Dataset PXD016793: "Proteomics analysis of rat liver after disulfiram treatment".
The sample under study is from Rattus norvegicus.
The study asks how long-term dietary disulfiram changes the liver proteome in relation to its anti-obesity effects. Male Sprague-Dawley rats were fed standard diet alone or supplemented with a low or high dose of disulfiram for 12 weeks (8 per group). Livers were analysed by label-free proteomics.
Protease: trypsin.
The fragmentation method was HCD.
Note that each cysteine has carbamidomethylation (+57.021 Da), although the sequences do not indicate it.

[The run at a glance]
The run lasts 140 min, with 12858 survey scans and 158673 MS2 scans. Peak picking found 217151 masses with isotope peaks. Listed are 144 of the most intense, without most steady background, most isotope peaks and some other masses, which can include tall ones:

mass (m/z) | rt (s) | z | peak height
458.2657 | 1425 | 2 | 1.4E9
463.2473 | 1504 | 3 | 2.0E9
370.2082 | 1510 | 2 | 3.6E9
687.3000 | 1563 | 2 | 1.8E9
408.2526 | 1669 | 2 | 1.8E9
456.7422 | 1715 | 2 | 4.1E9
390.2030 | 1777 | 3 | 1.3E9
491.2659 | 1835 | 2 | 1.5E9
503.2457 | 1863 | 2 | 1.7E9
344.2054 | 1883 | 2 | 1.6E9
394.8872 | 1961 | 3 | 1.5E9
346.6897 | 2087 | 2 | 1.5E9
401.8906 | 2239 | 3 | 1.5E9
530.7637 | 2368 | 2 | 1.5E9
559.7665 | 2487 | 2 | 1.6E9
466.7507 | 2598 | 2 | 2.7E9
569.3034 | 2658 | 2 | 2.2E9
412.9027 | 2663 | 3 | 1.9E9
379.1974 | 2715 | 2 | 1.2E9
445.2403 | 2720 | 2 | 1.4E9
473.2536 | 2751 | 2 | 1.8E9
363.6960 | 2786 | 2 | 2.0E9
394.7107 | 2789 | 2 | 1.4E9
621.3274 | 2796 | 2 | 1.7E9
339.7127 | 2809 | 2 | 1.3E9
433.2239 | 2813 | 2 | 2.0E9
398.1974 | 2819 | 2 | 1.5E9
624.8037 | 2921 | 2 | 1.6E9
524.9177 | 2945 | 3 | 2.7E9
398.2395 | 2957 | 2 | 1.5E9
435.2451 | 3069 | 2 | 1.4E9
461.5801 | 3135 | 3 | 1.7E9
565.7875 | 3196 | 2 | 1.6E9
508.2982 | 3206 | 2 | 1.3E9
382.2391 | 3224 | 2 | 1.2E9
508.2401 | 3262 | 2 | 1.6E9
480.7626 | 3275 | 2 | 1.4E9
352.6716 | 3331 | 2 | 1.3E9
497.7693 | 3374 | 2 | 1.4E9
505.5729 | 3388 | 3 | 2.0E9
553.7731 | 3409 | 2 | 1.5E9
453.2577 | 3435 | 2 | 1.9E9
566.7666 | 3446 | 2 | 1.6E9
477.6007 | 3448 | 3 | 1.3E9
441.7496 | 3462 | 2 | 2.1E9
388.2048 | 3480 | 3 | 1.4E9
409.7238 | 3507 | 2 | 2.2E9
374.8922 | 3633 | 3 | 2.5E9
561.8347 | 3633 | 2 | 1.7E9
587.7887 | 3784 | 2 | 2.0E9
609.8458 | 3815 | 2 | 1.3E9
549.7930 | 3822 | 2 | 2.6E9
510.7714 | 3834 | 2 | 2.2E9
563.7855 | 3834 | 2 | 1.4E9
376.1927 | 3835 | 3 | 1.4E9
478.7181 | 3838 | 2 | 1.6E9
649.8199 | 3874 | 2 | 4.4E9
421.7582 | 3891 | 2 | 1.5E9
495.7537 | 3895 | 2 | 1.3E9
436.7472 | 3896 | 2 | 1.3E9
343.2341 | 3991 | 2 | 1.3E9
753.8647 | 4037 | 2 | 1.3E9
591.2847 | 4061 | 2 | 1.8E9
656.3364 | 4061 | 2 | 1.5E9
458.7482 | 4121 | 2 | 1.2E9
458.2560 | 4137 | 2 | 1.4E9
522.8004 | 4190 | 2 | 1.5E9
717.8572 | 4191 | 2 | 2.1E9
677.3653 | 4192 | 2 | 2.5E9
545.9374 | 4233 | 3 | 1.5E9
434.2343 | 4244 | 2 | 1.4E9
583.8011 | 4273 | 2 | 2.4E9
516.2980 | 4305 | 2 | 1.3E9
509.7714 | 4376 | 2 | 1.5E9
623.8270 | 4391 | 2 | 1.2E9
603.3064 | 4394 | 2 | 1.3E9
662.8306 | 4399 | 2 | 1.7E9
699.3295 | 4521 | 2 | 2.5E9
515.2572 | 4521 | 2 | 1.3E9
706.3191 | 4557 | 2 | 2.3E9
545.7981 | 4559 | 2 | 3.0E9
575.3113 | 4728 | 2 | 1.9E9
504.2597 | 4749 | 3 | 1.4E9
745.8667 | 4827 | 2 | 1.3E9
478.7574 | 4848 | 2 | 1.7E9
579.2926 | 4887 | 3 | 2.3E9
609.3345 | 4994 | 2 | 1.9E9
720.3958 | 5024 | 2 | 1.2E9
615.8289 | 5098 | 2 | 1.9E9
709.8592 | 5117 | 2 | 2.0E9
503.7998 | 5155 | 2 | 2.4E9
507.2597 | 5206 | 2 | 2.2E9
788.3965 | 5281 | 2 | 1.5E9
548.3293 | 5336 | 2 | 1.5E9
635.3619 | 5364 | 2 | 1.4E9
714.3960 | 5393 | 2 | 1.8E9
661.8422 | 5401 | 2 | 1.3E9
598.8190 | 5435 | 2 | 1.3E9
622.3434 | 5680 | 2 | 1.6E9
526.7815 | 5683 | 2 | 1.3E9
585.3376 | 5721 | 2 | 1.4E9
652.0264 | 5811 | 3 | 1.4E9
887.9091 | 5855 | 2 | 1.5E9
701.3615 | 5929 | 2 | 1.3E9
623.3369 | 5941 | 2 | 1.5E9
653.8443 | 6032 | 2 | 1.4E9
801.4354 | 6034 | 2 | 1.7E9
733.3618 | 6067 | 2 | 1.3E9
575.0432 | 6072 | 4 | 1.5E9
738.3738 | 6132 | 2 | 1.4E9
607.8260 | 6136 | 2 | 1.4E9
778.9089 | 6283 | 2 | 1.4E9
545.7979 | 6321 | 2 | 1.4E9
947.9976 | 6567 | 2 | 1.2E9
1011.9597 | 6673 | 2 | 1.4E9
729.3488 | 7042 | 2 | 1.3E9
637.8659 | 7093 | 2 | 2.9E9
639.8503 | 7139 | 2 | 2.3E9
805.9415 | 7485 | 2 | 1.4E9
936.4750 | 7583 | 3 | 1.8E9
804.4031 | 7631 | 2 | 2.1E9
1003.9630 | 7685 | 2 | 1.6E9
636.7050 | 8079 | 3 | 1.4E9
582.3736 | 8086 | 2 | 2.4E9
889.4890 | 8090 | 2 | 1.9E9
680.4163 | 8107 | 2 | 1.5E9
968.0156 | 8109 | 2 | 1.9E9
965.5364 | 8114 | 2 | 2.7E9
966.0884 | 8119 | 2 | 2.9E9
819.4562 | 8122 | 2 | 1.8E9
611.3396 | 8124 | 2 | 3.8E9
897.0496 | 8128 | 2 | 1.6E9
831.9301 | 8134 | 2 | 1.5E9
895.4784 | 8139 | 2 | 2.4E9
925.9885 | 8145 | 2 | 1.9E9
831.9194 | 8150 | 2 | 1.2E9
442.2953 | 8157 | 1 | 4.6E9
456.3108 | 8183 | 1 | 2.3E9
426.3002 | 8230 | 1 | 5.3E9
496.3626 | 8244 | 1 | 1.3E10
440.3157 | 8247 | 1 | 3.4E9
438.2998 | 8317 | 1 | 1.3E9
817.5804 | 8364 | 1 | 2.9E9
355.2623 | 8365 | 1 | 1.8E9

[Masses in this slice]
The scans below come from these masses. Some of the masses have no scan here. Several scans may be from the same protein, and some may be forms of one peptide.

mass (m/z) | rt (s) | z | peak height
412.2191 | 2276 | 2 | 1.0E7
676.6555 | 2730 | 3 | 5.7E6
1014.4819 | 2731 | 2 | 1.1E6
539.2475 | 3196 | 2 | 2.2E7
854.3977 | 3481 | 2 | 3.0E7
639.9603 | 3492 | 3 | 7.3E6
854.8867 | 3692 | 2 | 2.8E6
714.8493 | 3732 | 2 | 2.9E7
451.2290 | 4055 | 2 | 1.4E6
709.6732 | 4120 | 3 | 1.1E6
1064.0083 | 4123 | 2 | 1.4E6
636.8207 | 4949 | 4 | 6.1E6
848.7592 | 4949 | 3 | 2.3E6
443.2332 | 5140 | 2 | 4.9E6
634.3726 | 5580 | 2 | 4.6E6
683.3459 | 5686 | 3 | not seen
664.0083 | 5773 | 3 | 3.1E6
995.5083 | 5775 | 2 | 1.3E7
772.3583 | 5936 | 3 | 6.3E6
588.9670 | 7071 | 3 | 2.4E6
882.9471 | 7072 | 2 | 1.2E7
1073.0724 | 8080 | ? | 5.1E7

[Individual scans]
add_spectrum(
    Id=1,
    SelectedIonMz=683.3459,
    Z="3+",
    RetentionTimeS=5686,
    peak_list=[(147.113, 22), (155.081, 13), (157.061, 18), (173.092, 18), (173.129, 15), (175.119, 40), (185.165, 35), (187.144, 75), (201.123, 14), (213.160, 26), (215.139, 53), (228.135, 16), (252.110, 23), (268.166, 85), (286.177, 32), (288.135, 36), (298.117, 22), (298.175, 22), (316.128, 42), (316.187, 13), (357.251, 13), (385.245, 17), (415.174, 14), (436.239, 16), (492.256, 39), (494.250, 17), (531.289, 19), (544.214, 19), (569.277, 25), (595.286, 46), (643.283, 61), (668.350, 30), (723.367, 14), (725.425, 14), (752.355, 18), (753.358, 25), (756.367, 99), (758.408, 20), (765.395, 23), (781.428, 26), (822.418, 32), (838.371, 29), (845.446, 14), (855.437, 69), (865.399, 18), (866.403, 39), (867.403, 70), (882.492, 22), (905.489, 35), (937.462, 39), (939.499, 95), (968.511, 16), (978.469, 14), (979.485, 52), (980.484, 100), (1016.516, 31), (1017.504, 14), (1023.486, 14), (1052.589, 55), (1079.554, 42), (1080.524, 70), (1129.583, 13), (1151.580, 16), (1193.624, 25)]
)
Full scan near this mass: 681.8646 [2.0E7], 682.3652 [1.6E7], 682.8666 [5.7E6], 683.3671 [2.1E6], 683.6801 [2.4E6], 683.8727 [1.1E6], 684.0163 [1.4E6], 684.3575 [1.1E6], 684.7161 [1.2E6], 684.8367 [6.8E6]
Peptide candidates:
1) NHYEVLVLGGGSGGITM(ox)ATR | very high, 99%
From: Sulfide:quinone oxidoreductase, mitochondrial (Sqor, A0A9K3Y7D1)
Peak identities: 175.119 = y1; 228.135 = int. LGG; 252.110 = b2; 415.174 = b3; 531.289 = y5-CH4SO; 544.214 = b4; 595.286 = y5; 643.283 = b5; 756.367 = b6; 765.395 = y7; 822.418 = y8; 845.446 = y9-CH4SO; 855.437 = b7; 937.462 = b19^2; 968.511 = b8; 1016.516 = y12-CH4SO; 1023.486 = y11; 1080.524 = y12
Likely co-fragmented peptide: ATLVLNCVGPYR [z=2] - 173.092 = b2; 286.177 = b3; 385.245 = b4; 492.256 = y4; 865.399 = y7

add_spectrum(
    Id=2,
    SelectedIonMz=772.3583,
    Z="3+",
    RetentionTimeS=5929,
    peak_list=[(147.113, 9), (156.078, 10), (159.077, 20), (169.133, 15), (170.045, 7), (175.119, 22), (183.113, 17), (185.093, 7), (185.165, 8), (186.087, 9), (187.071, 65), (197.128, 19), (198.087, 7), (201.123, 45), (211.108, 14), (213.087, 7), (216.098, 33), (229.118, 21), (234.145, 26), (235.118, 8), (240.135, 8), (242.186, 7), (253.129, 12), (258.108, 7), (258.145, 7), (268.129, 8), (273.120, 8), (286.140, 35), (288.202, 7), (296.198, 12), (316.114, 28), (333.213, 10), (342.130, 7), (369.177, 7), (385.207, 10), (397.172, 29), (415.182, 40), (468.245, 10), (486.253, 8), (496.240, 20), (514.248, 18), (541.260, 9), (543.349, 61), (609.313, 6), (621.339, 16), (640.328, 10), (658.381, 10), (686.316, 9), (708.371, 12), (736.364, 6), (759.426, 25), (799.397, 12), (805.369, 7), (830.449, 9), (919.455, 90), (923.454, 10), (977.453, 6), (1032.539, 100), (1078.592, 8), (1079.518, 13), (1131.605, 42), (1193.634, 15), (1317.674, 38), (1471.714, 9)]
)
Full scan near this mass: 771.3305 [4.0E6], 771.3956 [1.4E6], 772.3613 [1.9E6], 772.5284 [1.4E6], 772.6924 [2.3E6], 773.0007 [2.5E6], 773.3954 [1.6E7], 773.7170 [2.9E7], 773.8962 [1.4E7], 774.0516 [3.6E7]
Peptide candidates: unidentified

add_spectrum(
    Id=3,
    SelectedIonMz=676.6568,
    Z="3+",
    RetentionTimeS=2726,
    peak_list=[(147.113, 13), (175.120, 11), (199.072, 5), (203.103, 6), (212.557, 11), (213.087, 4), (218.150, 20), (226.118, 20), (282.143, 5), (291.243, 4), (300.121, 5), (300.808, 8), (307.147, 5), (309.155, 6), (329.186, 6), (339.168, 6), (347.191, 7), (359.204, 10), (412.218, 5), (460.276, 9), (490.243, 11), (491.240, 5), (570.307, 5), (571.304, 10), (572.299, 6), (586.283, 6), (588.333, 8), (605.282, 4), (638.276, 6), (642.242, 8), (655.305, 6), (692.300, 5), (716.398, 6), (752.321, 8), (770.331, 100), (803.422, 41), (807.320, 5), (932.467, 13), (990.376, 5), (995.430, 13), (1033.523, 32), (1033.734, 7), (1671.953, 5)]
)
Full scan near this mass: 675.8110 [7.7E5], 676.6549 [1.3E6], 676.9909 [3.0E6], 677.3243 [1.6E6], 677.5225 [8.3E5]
Peptide candidates:
1) KGPENEDPQTESQQLEAK | very high, 99%
From: BAG family molecular chaperone regulator 3 (Bag3, A6IA08)
Peak identities: 147.113 = y1; 213.087 = int. DP; 218.150 = y2; 226.118 = int. PQ; 347.191 = y3; 412.218 = b4; 460.276 = y4; 571.304 = y5-NH3; 588.333 = y5; 638.276 = b6-NH3; 655.305 = b6; 716.398 = y6; 752.321 = b7-H2O; 770.331 = b7; 803.422 = y7; 932.467 = y8; 1033.523 = y9

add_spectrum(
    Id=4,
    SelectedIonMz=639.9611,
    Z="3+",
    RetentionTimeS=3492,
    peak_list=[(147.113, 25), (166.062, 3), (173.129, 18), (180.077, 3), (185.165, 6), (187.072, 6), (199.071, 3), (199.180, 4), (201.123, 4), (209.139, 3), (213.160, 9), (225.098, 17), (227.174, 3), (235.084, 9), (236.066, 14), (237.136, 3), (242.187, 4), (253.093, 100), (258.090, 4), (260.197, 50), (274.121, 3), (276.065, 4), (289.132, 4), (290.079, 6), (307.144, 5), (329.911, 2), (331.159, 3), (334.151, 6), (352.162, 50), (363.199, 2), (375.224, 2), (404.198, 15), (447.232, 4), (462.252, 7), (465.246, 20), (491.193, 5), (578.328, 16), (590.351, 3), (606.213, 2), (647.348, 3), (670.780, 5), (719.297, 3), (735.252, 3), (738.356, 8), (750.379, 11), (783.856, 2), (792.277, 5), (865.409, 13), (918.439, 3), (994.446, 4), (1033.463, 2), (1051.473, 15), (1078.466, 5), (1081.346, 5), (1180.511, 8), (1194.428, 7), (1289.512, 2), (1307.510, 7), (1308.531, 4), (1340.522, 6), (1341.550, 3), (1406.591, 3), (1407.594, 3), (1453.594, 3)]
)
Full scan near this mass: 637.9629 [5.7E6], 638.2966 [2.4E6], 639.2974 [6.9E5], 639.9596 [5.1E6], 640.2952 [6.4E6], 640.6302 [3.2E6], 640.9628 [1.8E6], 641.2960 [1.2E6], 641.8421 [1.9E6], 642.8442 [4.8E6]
Peptide candidates:
1) DHVLLCEGEDCKSDLK | very high, 99%
From: Jupiter microtubule associated homolog 2 (Jpt2, Q5BK20)
Peak identities: 147.113 = y1; 185.165 = int. VL-CO; 187.072 = int. EG; 199.180 = int. LL-CO; 209.139 = int. HV-CO; 213.160 = int. VL; 225.098 = a2; 227.174 = int. LL; 235.084 = b2-H2O; 237.136 = int. HV; 242.187 = y2-H2O; 253.093 = b2; 260.197 = y2; 274.121 = int. LC; 276.065 = int. DC; 289.132 = int. CK; 290.079 = int. CE; 331.159 = int. KSD; 334.151 = b3-H2O; 352.162 = b3; 375.224 = y3; 447.232 = b4-H2O; 462.252 = y4; 465.246 = b4; 491.193 = int. DCKS; 578.328 = b5; 590.351 = y5; 670.780 = y11^2; 738.356 = b6; 750.379 = y6; 783.856 = y13^2; 865.409 = y7; 994.446 = y8; 1033.463 = y9-H2O; 1051.473 = y9; 1180.511 = y10

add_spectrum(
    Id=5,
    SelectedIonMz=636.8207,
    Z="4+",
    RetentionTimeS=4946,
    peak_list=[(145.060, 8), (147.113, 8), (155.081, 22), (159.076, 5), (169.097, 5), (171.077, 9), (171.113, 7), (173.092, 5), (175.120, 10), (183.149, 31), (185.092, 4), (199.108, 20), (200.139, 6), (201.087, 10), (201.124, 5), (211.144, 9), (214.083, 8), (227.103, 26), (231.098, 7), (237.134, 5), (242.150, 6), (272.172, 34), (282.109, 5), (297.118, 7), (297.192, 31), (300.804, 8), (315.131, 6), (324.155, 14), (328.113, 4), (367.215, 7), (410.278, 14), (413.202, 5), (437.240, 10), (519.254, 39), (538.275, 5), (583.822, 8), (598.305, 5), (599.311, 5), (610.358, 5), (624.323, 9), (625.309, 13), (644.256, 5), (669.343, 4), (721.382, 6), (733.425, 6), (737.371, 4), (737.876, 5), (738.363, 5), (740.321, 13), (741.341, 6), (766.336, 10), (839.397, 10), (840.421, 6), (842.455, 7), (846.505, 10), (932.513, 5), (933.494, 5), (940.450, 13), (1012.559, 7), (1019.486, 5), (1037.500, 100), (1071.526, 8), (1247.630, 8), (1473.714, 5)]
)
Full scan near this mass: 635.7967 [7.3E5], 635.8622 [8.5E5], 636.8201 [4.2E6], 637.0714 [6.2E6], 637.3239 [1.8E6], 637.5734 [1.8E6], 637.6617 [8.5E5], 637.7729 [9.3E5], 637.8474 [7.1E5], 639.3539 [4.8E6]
Peptide candidates:
1) GSSTEAEPAKIPEPIPTVDSHEPR | high, 90%
From: Jupiter microtubule associated homolog 2 (Jpt2, Q5BK20)
Peak identities: 145.060 = b2; 169.097 = int. PA; 171.113 = int. PT-CO; 173.092 = int. EA-CO; 175.120 = y1; 183.149 = int. IP-CO; 199.108 = int. PT; 200.139 = int. AK; 201.087 = int. EA; 201.124 = int. TV; 211.144 = int. IP; 214.083 = b3-H2O; 227.103 = int. EP; 231.098 = int. TE; 272.172 = y2; 297.192 = int. PAK; 315.131 = b4-H2O; 324.155 = int. PEP; 410.278 = int. PAKI; 413.202 = int. PTVD; 437.240 = int. IPEP; 519.254 = y9^2; 538.275 = y4; 624.323 = y11^2; 625.309 = y5; 644.256 = b7-H2O; 737.371 = y13^2; 737.876 = y13^2+i; 740.321 = y6; 839.397 = y7; 933.494 = y17-NH3^2; 940.450 = y8; 1019.486 = y9-H2O; 1037.500 = y9; 1071.526 = b11; 1247.630 = y11; 1473.714 = y13

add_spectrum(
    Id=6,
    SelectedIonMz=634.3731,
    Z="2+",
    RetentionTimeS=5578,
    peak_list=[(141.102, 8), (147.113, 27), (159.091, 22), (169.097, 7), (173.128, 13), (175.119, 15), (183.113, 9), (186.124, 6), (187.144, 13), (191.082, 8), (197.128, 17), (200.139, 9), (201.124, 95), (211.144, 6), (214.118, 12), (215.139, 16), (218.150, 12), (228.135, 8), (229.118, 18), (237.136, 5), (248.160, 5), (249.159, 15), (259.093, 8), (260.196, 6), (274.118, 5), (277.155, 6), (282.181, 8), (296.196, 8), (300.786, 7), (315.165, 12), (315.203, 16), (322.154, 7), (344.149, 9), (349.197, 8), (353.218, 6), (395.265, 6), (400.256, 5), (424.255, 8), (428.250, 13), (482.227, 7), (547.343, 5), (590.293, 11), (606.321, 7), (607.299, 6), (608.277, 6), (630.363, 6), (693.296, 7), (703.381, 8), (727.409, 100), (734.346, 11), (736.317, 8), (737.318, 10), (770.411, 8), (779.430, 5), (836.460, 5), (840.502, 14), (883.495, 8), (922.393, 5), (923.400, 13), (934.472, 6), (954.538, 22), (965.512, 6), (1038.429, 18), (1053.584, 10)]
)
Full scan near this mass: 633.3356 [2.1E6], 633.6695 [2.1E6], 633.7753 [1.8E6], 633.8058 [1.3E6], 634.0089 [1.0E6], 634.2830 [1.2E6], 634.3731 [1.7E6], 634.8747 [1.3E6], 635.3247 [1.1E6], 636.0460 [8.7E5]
Peptide candidates:
1) ITVNLPASTPVR | very high, 99%
From: Ubiquitin carboxyl-terminal hydrolase 47 (Usp47, F1MAA1)
Peak identities: 175.119 = y1; 187.144 = a2; 197.128 = b2-H2O; 215.139 = b2; 282.181 = int. LPA; 296.196 = b3-H2O; 315.165 = int. TVN; 400.256 = a4; 424.255 = int. VNLP; 428.250 = b4; 630.363 = y6; 727.409 = y7; 779.430 = b8-NH3; 840.502 = y8; 954.538 = y9

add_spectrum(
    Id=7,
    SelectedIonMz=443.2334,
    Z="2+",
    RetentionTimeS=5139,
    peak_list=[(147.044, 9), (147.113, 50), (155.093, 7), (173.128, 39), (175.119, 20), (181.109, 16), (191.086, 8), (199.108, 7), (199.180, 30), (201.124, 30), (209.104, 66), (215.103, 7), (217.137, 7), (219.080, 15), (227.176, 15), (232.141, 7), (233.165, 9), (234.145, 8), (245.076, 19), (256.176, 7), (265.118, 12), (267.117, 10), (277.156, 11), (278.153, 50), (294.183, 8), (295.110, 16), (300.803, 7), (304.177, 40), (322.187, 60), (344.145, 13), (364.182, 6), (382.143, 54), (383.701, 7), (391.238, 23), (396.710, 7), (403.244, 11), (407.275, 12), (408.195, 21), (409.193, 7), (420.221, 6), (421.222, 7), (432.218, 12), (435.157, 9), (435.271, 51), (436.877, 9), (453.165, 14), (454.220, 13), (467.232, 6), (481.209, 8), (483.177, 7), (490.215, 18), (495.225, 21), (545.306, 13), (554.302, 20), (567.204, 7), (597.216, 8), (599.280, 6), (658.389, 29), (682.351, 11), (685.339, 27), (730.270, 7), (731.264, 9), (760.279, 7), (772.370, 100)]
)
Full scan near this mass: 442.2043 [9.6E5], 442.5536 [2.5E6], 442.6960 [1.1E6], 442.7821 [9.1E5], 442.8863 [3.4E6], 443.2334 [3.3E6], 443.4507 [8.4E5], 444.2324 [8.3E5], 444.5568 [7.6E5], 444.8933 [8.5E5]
Peptide candidates:
1) ISMYLMK | very high, 99%
From: Sulfide:quinone oxidoreductase, mitochondrial (Sqor, A0A9K3Y7D1)
Peak identities: 147.113 = y1; 173.128 = a2; 201.124 = b2; 278.153 = y2; 382.143 = int. SMY; 391.238 = y3; 408.195 = int. MYL; 467.232 = a4; 495.225 = b4; 554.302 = y4; 685.339 = y5; 772.370 = y6

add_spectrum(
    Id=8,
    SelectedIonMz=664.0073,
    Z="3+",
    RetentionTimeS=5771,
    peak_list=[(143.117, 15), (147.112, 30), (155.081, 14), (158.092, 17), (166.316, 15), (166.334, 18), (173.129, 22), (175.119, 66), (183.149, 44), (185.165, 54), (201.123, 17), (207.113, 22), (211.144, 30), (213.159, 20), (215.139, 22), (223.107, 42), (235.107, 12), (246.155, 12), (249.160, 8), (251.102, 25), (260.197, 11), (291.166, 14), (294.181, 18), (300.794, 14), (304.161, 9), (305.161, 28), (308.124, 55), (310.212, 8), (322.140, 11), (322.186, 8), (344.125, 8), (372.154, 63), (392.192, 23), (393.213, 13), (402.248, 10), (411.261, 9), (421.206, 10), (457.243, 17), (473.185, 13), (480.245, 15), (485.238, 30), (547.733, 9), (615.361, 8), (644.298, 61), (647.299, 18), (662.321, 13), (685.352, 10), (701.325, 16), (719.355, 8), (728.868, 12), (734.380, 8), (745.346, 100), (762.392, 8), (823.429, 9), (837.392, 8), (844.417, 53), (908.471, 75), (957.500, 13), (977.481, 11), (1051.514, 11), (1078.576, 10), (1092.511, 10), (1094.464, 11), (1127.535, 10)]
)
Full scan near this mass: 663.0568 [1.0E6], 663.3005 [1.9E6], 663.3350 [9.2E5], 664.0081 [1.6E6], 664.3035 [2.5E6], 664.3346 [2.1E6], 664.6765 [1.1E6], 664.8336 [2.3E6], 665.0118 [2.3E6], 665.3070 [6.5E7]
Peptide candidates:
1) VLSYAPGPLDTNM(ox)QQLAR | high, 90%
From: Sepiapterin reductase (Spr, P18297)
Peak identities: 158.092 = y1-NH3; 175.119 = y1; 185.165 = a2; 213.159 = b2; 246.155 = y2; 480.245 = y8-H2O^2; 615.361 = y5; 728.868 = y13^2; 762.392 = y6; 837.392 = y15-NH3^2; 977.481 = y8; 1092.511 = y9

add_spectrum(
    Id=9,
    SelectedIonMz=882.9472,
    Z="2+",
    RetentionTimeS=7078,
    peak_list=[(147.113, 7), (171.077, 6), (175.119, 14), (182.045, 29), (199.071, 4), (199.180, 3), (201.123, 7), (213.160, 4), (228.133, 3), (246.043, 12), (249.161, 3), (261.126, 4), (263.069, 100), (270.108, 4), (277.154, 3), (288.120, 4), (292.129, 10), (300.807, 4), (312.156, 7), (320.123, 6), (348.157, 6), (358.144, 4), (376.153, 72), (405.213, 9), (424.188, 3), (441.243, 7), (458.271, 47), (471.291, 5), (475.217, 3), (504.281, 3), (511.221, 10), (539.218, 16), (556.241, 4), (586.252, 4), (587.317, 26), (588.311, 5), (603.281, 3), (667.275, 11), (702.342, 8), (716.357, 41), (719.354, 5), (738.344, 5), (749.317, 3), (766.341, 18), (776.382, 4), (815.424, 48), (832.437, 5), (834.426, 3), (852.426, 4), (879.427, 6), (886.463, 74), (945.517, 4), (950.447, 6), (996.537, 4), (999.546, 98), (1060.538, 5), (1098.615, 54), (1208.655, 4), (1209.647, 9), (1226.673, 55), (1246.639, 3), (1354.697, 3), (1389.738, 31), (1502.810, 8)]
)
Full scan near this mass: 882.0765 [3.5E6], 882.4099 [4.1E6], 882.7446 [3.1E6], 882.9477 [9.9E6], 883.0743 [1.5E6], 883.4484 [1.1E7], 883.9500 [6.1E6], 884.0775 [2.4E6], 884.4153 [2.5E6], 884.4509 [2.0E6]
Peptide candidates:
1) DM(ox)LYQVLAVEEPSVR | very high, 99%
From: Sepiapterin reductase (Spr, P18297)
Peak identities: 175.119 = y1; 199.071 = b2-CH4SO; 213.160 = int. VL; 228.133 = int. QV; 249.161 = int. LY-CO; 261.126 = int. M(ox)L; 263.069 = b2; 277.154 = int. LY; 292.129 = int. YQ; 312.156 = b3-CH4SO; 348.157 = a3; 358.144 = b3-H2O; 376.153 = b3; 405.213 = int. LYQ; 424.188 = int. M(ox)LY; 441.243 = y4-NH3; 458.271 = y4; 475.217 = b4-CH4SO; 504.281 = int. LYQV; 511.221 = a4; 539.218 = b4; 587.317 = y5; 603.281 = b5-CH4SO; 667.275 = b5; 702.342 = b6-CH4SO; 716.357 = y6; 738.344 = a6; 749.317 = b6-NH3; 766.341 = b6; 815.424 = y7; 879.427 = b7; 886.463 = y8; 999.546 = y9; 1098.615 = y10; 1208.655 = y11-H2O; 1209.647 = y11-NH3; 1226.673 = y11; 1389.738 = y12; 1502.810 = y13
Likely co-fragmented peptide: FGDLSSVSAIM(ox)GNPQVK [z=2] - 147.113 = y1; 320.123 = b3; 471.291 = y4; 1060.538 = y10; 1246.639 = y12

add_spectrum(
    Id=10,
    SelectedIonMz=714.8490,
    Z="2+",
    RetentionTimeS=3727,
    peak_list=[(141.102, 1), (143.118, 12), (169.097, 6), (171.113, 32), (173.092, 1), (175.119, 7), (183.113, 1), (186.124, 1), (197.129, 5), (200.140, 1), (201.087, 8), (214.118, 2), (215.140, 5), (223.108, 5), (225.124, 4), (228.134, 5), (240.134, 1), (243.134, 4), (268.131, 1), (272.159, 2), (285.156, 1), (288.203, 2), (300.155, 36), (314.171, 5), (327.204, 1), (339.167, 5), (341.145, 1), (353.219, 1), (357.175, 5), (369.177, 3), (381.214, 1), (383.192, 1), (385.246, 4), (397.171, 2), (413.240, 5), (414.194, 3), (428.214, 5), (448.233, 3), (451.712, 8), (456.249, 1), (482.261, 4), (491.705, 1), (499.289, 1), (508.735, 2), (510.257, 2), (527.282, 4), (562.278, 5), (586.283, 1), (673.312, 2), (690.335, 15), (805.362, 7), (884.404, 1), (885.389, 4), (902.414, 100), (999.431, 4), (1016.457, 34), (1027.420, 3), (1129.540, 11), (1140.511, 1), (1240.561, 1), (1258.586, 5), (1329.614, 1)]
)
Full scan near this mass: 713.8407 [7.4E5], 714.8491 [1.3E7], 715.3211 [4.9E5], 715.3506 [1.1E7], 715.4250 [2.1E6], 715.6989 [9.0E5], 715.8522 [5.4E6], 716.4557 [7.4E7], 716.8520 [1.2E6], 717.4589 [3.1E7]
Peptide candidates:
1) VAELNPDQNCIR | very high, 99%
From: Sulfide:quinone oxidoreductase, mitochondrial (Sqor, A0A9K3Y7D1)
Peak identities: 143.118 = a2; 171.113 = b2; 173.092 = int. AE-CO; 175.119 = y1; 200.140 = int. LN-CO; 201.087 = int. AE; 215.140 = int. EL-CO; 225.124 = int. EL-H2O; 228.134 = int. LN; 243.134 = int. EL; 272.159 = a3; 288.203 = y2; 300.155 = b3; 314.171 = int. AEL; 339.167 = int. ELN-H2O; 341.145 = int. PDQ; 357.175 = int. ELN; 385.246 = a4; 413.240 = b4; 428.214 = int. AELN; 448.233 = y3; 451.712 = y7^2; 499.289 = a5; 508.735 = y8^2; 510.257 = b5-NH3; 527.282 = b5; 562.278 = y4; 673.312 = y5-NH3; 690.335 = y5; 805.362 = y6; 884.404 = y7-H2O; 885.389 = y7-NH3; 902.414 = y7; 999.431 = y8-NH3; 1016.457 = y8; 1129.540 = y9; 1258.586 = y10; 1329.614 = y11

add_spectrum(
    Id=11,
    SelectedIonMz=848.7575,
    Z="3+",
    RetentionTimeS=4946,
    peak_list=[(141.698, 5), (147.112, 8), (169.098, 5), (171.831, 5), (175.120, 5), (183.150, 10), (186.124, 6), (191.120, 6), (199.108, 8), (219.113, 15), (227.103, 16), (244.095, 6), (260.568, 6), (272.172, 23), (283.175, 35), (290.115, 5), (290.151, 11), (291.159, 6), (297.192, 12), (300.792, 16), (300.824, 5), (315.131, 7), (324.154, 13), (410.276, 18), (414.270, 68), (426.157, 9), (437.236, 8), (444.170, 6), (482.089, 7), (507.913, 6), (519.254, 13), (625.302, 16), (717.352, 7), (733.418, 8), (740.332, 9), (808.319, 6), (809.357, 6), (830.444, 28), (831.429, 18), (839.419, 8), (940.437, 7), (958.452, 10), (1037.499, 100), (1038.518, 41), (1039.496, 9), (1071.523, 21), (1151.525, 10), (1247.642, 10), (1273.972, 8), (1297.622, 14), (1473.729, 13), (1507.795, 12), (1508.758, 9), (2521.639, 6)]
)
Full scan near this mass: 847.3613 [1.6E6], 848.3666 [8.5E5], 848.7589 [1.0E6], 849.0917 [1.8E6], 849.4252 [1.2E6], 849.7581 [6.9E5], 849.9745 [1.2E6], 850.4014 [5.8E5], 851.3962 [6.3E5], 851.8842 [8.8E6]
Same neutral mass as scan 5, at another charge and at about the same time. Recurring here: that scan's y2, y5, y6, y8, y9, y9^2, y11 and y13.
Peptide candidates:
1) GSSTEAEPAKIPEPIPTVDSHEPR | high, 90%
From: Jupiter microtubule associated homolog 2 (Jpt2, Q5BK20)
Peak identities: 175.120 = y1; 272.172 = y2; 297.192 = int. PAK; 315.131 = b4-H2O; 324.154 = int. PEP; 410.276 = int. PAKI; 437.236 = int. IPEP; 444.170 = b5-H2O; 519.254 = y9^2; 625.302 = y5; 740.332 = y6; 940.437 = y8; 958.452 = b10; 1037.499 = y9; 1071.523 = b11; 1247.642 = y11; 1297.622 = b13; 1473.729 = y13

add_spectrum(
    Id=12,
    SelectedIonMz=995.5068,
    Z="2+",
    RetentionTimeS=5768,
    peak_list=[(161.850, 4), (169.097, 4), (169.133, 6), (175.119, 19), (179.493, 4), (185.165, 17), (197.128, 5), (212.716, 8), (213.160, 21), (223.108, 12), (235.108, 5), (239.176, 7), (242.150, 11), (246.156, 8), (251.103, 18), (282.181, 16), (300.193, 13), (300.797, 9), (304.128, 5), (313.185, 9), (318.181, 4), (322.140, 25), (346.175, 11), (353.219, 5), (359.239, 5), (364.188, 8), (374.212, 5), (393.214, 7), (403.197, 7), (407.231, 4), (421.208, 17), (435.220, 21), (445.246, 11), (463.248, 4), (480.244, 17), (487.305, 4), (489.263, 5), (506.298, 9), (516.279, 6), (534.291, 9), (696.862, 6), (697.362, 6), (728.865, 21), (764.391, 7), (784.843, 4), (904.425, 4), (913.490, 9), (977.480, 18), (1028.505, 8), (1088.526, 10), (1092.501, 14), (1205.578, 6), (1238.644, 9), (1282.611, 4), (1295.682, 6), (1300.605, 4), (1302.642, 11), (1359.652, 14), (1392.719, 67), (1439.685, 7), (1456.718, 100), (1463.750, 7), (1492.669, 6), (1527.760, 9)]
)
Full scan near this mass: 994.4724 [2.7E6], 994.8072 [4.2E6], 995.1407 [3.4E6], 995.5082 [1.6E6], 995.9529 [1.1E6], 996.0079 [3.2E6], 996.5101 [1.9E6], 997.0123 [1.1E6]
Same neutral mass as scan 8, in a different charge state and at about the same time. The peaks in common include scan 8's b2, y1, y2, y8, y9 and y13^2.
Peptide candidates:
1) VLSYAPGPLDTNM(ox)QQLAR | very high, 99%
From: Sepiapterin reductase (Spr, P18297)
Peak identities: 169.097 = int. AP; 175.119 = y1; 185.165 = a2; 213.160 = b2; 223.108 = int. SY-CO; 235.108 = int. YA; 242.150 = int. QL; 246.156 = y2; 251.103 = int. SY; 282.181 = b3-H2O; 300.193 = b3; 304.128 = int. SYA-H2O; 313.185 = int. QLA; 322.140 = int. SYA; 346.175 = int. LSY-H2O; 359.239 = y3; 364.188 = int. LSY; 435.220 = int. LSYA; 445.246 = b4-H2O; 463.248 = b4; 480.244 = int. PGPLD; 487.305 = y4; 506.298 = a5; 516.279 = b5-H2O; 534.291 = b5; 696.862 = y13-CH4SO^2; 697.362 = y13-CH4SO^2+i; 728.865 = y13^2; 764.391 = y14^2; 977.480 = y8; 1028.505 = y9-CH4SO; 1092.501 = y9; 1205.578 = y10; 1238.644 = y11-CH4SO; 1302.642 = y11; 1359.652 = y12; 1392.719 = y13-CH4SO; 1439.685 = y13-NH3; 1456.718 = y13; 1463.750 = y14-CH4SO; 1527.760 = y14

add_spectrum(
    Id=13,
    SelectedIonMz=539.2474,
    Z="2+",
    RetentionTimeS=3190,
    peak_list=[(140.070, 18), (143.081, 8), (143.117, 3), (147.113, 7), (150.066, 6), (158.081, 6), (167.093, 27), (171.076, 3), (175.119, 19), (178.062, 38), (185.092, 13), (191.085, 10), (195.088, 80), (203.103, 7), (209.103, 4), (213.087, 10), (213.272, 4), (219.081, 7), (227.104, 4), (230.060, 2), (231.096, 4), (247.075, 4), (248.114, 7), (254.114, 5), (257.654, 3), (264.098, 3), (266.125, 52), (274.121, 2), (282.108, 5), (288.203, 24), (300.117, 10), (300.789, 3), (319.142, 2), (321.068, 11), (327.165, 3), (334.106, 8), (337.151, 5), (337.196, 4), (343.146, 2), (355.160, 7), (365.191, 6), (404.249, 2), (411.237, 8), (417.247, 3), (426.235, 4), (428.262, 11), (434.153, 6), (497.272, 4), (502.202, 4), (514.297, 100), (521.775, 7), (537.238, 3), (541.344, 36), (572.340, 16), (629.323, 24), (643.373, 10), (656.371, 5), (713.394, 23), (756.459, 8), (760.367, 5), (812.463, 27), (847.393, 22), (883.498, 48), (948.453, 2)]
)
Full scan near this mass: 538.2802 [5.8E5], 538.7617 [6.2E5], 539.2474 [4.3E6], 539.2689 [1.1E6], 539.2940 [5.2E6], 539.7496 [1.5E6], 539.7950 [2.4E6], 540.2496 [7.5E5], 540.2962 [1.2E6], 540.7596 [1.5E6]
Peptide candidates:
1) ETSMDPELR | very high, 99%
From: Sepiapterin reductase (Spr, P18297)
Peak identities: 175.119 = y1; 203.103 = a2; 213.087 = b2-H2O; 231.096 = b2; 257.654 = y4^2; 288.203 = y2; 300.117 = b3-H2O; 334.106 = int. SMD; 417.247 = y3; 497.272 = y4-NH3; 514.297 = y4; 629.323 = y5; 760.367 = y6; 847.393 = y7; 948.453 = y8
Likely co-fragmented peptide: CCLAPASAVK [z=2] - 147.113 = y1; 321.068 = b2; 404.249 = y4; 434.153 = b3; 572.340 = y6; 643.373 = y7; 756.459 = y8

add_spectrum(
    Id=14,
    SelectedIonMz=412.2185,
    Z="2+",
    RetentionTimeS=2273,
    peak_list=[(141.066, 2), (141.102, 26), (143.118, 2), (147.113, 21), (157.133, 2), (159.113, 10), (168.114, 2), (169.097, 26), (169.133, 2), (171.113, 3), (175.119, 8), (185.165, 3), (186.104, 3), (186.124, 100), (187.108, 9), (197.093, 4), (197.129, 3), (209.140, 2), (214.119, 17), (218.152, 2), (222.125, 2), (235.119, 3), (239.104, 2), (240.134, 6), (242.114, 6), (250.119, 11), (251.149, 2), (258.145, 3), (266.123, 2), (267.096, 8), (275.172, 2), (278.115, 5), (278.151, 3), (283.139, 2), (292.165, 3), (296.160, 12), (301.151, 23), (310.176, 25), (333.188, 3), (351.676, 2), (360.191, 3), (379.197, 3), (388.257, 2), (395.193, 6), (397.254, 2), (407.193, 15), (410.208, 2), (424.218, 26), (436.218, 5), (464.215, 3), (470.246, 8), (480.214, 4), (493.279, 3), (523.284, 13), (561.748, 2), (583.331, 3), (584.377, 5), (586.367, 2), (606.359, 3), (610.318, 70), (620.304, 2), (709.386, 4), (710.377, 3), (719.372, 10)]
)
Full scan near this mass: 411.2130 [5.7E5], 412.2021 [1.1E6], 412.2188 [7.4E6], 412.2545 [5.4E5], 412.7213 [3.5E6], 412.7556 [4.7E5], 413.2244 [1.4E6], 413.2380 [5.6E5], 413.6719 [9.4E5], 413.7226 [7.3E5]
Peptide candidates:
1) NVSVNYK | very high, 99%
From: Sulfide:quinone oxidoreductase, mitochondrial (Sqor, A0A9K3Y7D1)
Peak identities: 147.113 = y1; 159.113 = int. VS-CO; 169.097 = int. VS-H2O; 186.124 = a2; 187.108 = int. VS; 197.093 = b2-NH3; 214.119 = b2; 250.119 = int. NY-CO; 278.115 = int. NY; 283.139 = b3-H2O; 292.165 = y2-H2O; 301.151 = b3; 310.176 = y2; 407.193 = y3-NH3; 424.218 = y3; 464.215 = int. SVNY; 523.284 = y4; 610.318 = y5; 709.386 = y6

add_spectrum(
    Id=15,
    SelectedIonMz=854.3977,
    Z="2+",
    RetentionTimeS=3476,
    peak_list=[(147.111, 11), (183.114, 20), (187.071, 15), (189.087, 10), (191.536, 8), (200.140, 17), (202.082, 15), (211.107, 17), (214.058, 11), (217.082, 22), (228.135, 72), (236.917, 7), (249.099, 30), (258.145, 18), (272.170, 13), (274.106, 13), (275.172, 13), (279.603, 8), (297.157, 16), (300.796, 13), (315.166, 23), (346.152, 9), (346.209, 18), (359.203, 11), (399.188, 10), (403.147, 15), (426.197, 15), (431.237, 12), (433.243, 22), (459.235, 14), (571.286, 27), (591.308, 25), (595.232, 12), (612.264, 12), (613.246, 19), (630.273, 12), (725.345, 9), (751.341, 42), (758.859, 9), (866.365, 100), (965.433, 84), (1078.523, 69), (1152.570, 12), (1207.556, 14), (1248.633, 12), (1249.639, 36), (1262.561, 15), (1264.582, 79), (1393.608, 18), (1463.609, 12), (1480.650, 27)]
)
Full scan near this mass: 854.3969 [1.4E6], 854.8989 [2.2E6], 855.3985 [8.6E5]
Peptide candidates:
1) LNSEGELVDCGTSAQK | very high, 99%
From: Sepiapterin reductase (Spr, P18297)
Peak identities: 147.111 = y1; 187.071 = int. EG; 189.087 = int. TS; 200.140 = a2; 202.082 = int. NS; 211.107 = b2-NH3; 217.082 = int. SE; 228.135 = b2; 258.145 = y2-NH3; 274.106 = int. SEG; 275.172 = y2; 297.157 = b3-H2O; 315.166 = b3; 346.209 = y3; 403.147 = int. SEGE; 426.197 = b4-H2O; 433.243 = y4; 591.308 = y6; 612.264 = b6-H2O; 613.246 = b6-NH3; 630.273 = b6; 725.345 = b7-H2O; 751.341 = y7; 866.365 = y8; 965.433 = y9; 1078.523 = y10; 1207.556 = y11; 1264.582 = y12; 1393.608 = y13; 1463.609 = y14-NH3; 1480.650 = y14

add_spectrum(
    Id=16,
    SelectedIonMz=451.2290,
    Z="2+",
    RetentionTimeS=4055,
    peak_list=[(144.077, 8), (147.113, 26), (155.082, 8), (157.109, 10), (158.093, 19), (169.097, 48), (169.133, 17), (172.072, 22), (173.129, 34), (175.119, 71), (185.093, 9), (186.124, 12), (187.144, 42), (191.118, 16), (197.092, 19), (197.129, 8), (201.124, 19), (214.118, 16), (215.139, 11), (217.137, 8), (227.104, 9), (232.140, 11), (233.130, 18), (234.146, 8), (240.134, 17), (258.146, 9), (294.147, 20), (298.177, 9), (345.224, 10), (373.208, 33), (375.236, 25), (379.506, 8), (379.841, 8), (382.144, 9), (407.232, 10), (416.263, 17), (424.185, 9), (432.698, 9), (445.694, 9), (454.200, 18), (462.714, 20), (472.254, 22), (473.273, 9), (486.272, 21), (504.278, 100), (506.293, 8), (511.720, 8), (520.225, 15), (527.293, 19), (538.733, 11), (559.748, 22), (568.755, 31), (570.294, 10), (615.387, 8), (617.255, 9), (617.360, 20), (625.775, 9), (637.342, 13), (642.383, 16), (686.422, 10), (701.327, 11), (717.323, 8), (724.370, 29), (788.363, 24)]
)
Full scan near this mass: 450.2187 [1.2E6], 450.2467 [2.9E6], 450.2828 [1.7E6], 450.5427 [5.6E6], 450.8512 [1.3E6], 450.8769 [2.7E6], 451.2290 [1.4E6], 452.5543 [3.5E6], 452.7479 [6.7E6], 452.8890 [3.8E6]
Relative to scan 7, this peptide measures about 15.99 Da heavier. Recurring here: scan 7's b2 and y1. Moved by the same mass: that scan's y2 to 294.147, y3 to 407.232, y4 to 570.294, y5 to 701.327, y6 to 788.363.
Peptide candidates:
1) ISMYLM(ox)K | high, 90%
From: Sulfide:quinone oxidoreductase, mitochondrial (Sqor, A0A9K3Y7D1)
Peak identities: 147.113 = y1; 173.129 = a2; 201.124 = b2; 294.147 = y2; 407.232 = y3; 506.293 = y4-CH4SO; 570.294 = y4; 701.327 = y5; 724.370 = y6-CH4SO; 788.363 = y6

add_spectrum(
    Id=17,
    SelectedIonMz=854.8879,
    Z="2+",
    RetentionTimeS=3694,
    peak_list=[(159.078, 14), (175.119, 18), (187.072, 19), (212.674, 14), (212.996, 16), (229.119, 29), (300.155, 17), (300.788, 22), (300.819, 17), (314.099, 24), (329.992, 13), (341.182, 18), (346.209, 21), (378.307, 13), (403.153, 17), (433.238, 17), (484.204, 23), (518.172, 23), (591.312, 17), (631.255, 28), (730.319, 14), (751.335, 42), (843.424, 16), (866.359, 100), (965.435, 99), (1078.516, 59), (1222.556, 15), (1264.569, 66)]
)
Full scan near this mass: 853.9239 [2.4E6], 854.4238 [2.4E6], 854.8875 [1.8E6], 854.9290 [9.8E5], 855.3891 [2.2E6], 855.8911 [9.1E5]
Relative to scan 15, the neutral mass is about 0.98 Da heavier. Shared peaks include that scan's y3, y4, y6, y7, y8, y9, y10 and y12. Shifted by that mass: scan 15's b2 to 229.119, b6 to 631.255.
Peptide candidates:
1) LN(deam)SEGELVDCGTSAQK | very high, 98%
From: Sepiapterin reductase (Spr, P18297)
Peak identities: 159.078 = int. GT; 187.072 = int. EG; 229.119 = b2; 300.155 = int. GEL; 346.209 = y3; 433.238 = y4; 484.204 = b5-H2O; 591.312 = y6; 631.255 = b6; 751.335 = y7; 843.424 = b8; 866.359 = y8; 965.435 = y9; 1078.516 = y10; 1264.569 = y12

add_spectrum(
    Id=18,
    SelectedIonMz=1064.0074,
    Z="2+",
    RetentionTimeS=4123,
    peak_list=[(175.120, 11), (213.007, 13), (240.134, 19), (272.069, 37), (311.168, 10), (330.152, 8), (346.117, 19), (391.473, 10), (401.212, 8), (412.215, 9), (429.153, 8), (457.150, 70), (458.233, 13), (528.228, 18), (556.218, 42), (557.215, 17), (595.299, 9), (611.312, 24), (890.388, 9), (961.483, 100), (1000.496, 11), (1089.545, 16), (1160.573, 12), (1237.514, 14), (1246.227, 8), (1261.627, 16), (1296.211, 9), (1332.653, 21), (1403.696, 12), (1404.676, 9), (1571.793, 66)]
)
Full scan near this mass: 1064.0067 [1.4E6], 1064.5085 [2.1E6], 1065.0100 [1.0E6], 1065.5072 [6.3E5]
Peptide candidates:
1) (pyro)-QCGQVPAAATAQPPTAHGPER | very high, 99%
From: BAG family molecular chaperone regulator 3 (Bag3, A6IA08)
Peak identities: 175.120 = y1; 240.134 = int. PAA; 272.069 = b2; 311.168 = int. PAAA; 346.117 = int. CGQ; 401.212 = y3; 412.215 = int. PAAAT; 429.153 = a4; 457.150 = b4; 458.233 = y4; 556.218 = b5; 595.299 = y5; 961.483 = y9; 1089.545 = y10; 1160.573 = y11; 1261.627 = y12; 1332.653 = y13; 1403.696 = y14; 1571.793 = y16

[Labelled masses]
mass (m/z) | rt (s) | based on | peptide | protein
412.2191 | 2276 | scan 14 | NVSVNYK | Sqor
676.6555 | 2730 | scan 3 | KGPENEDPQTESQQLEAK | Bag3
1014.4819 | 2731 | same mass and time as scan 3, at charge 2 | KGPENEDPQTESQQLEAK | Bag3
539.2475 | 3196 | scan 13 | ETSMDPELR | Spr
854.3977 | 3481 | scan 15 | LNSEGELVDCGTSAQK | Spr
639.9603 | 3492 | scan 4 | DHVLLCEGEDCKSDLK | Jpt2
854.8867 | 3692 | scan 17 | LN(deam)SEGELVDCGTSAQK | Spr
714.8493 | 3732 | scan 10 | VAELNPDQNCIR | Sqor
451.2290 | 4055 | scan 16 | ISMYLM(ox)K | Sqor
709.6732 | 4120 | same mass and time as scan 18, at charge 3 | (pyro)-QCGQVPAAATAQPPTAHGPER | Bag3
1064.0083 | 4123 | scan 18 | (pyro)-QCGQVPAAATAQPPTAHGPER | Bag3
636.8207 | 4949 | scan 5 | GSSTEAEPAKIPEPIPTVDSHEPR | Jpt2
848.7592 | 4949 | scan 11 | GSSTEAEPAKIPEPIPTVDSHEPR | Jpt2
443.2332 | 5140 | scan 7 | ISMYLMK | Sqor
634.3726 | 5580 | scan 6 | ITVNLPASTPVR | Usp47
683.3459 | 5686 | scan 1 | NHYEVLVLGGGSGGITM(ox)ATR | Sqor
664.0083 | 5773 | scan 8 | VLSYAPGPLDTNM(ox)QQLAR | Spr
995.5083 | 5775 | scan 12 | VLSYAPGPLDTNM(ox)QQLAR | Spr
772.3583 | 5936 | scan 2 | unassigned | -
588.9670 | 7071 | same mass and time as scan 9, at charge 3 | DM(ox)LYQVLAVEEPSVR | Spr
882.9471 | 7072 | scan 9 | DM(ox)LYQVLAVEEPSVR | Spr
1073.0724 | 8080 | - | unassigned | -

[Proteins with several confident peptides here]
- Scans 1, 7, 10, 14 and 16: 4 peptides of Sulfide:quinone oxidoreductase, mitochondrial (Sqor, A0A9K3Y7D1). These scans cover residues 42-61, 118-129, 254-260 and 412-418 of its 450 residues.
- Scans 3 and 18: 2 peptides of BAG family molecular chaperone regulator 3 (Bag3, A6IA08). These scans cover residues 153-173 and 537-554 of its 574 residues.
- Scans 4, 5 and 11: 2 peptides of Jupiter microtubule associated homolog 2 (Jpt2, Q5BK20). These scans cover residues 113-128 and 143-166 of its 190 residues.
- Scans 8, 9, 12, 13, 15 and 17: 4 peptides of Sepiapterin reductase (Spr, P18297). These scans cover residues 179-220 and 226-241 of its 262 residues.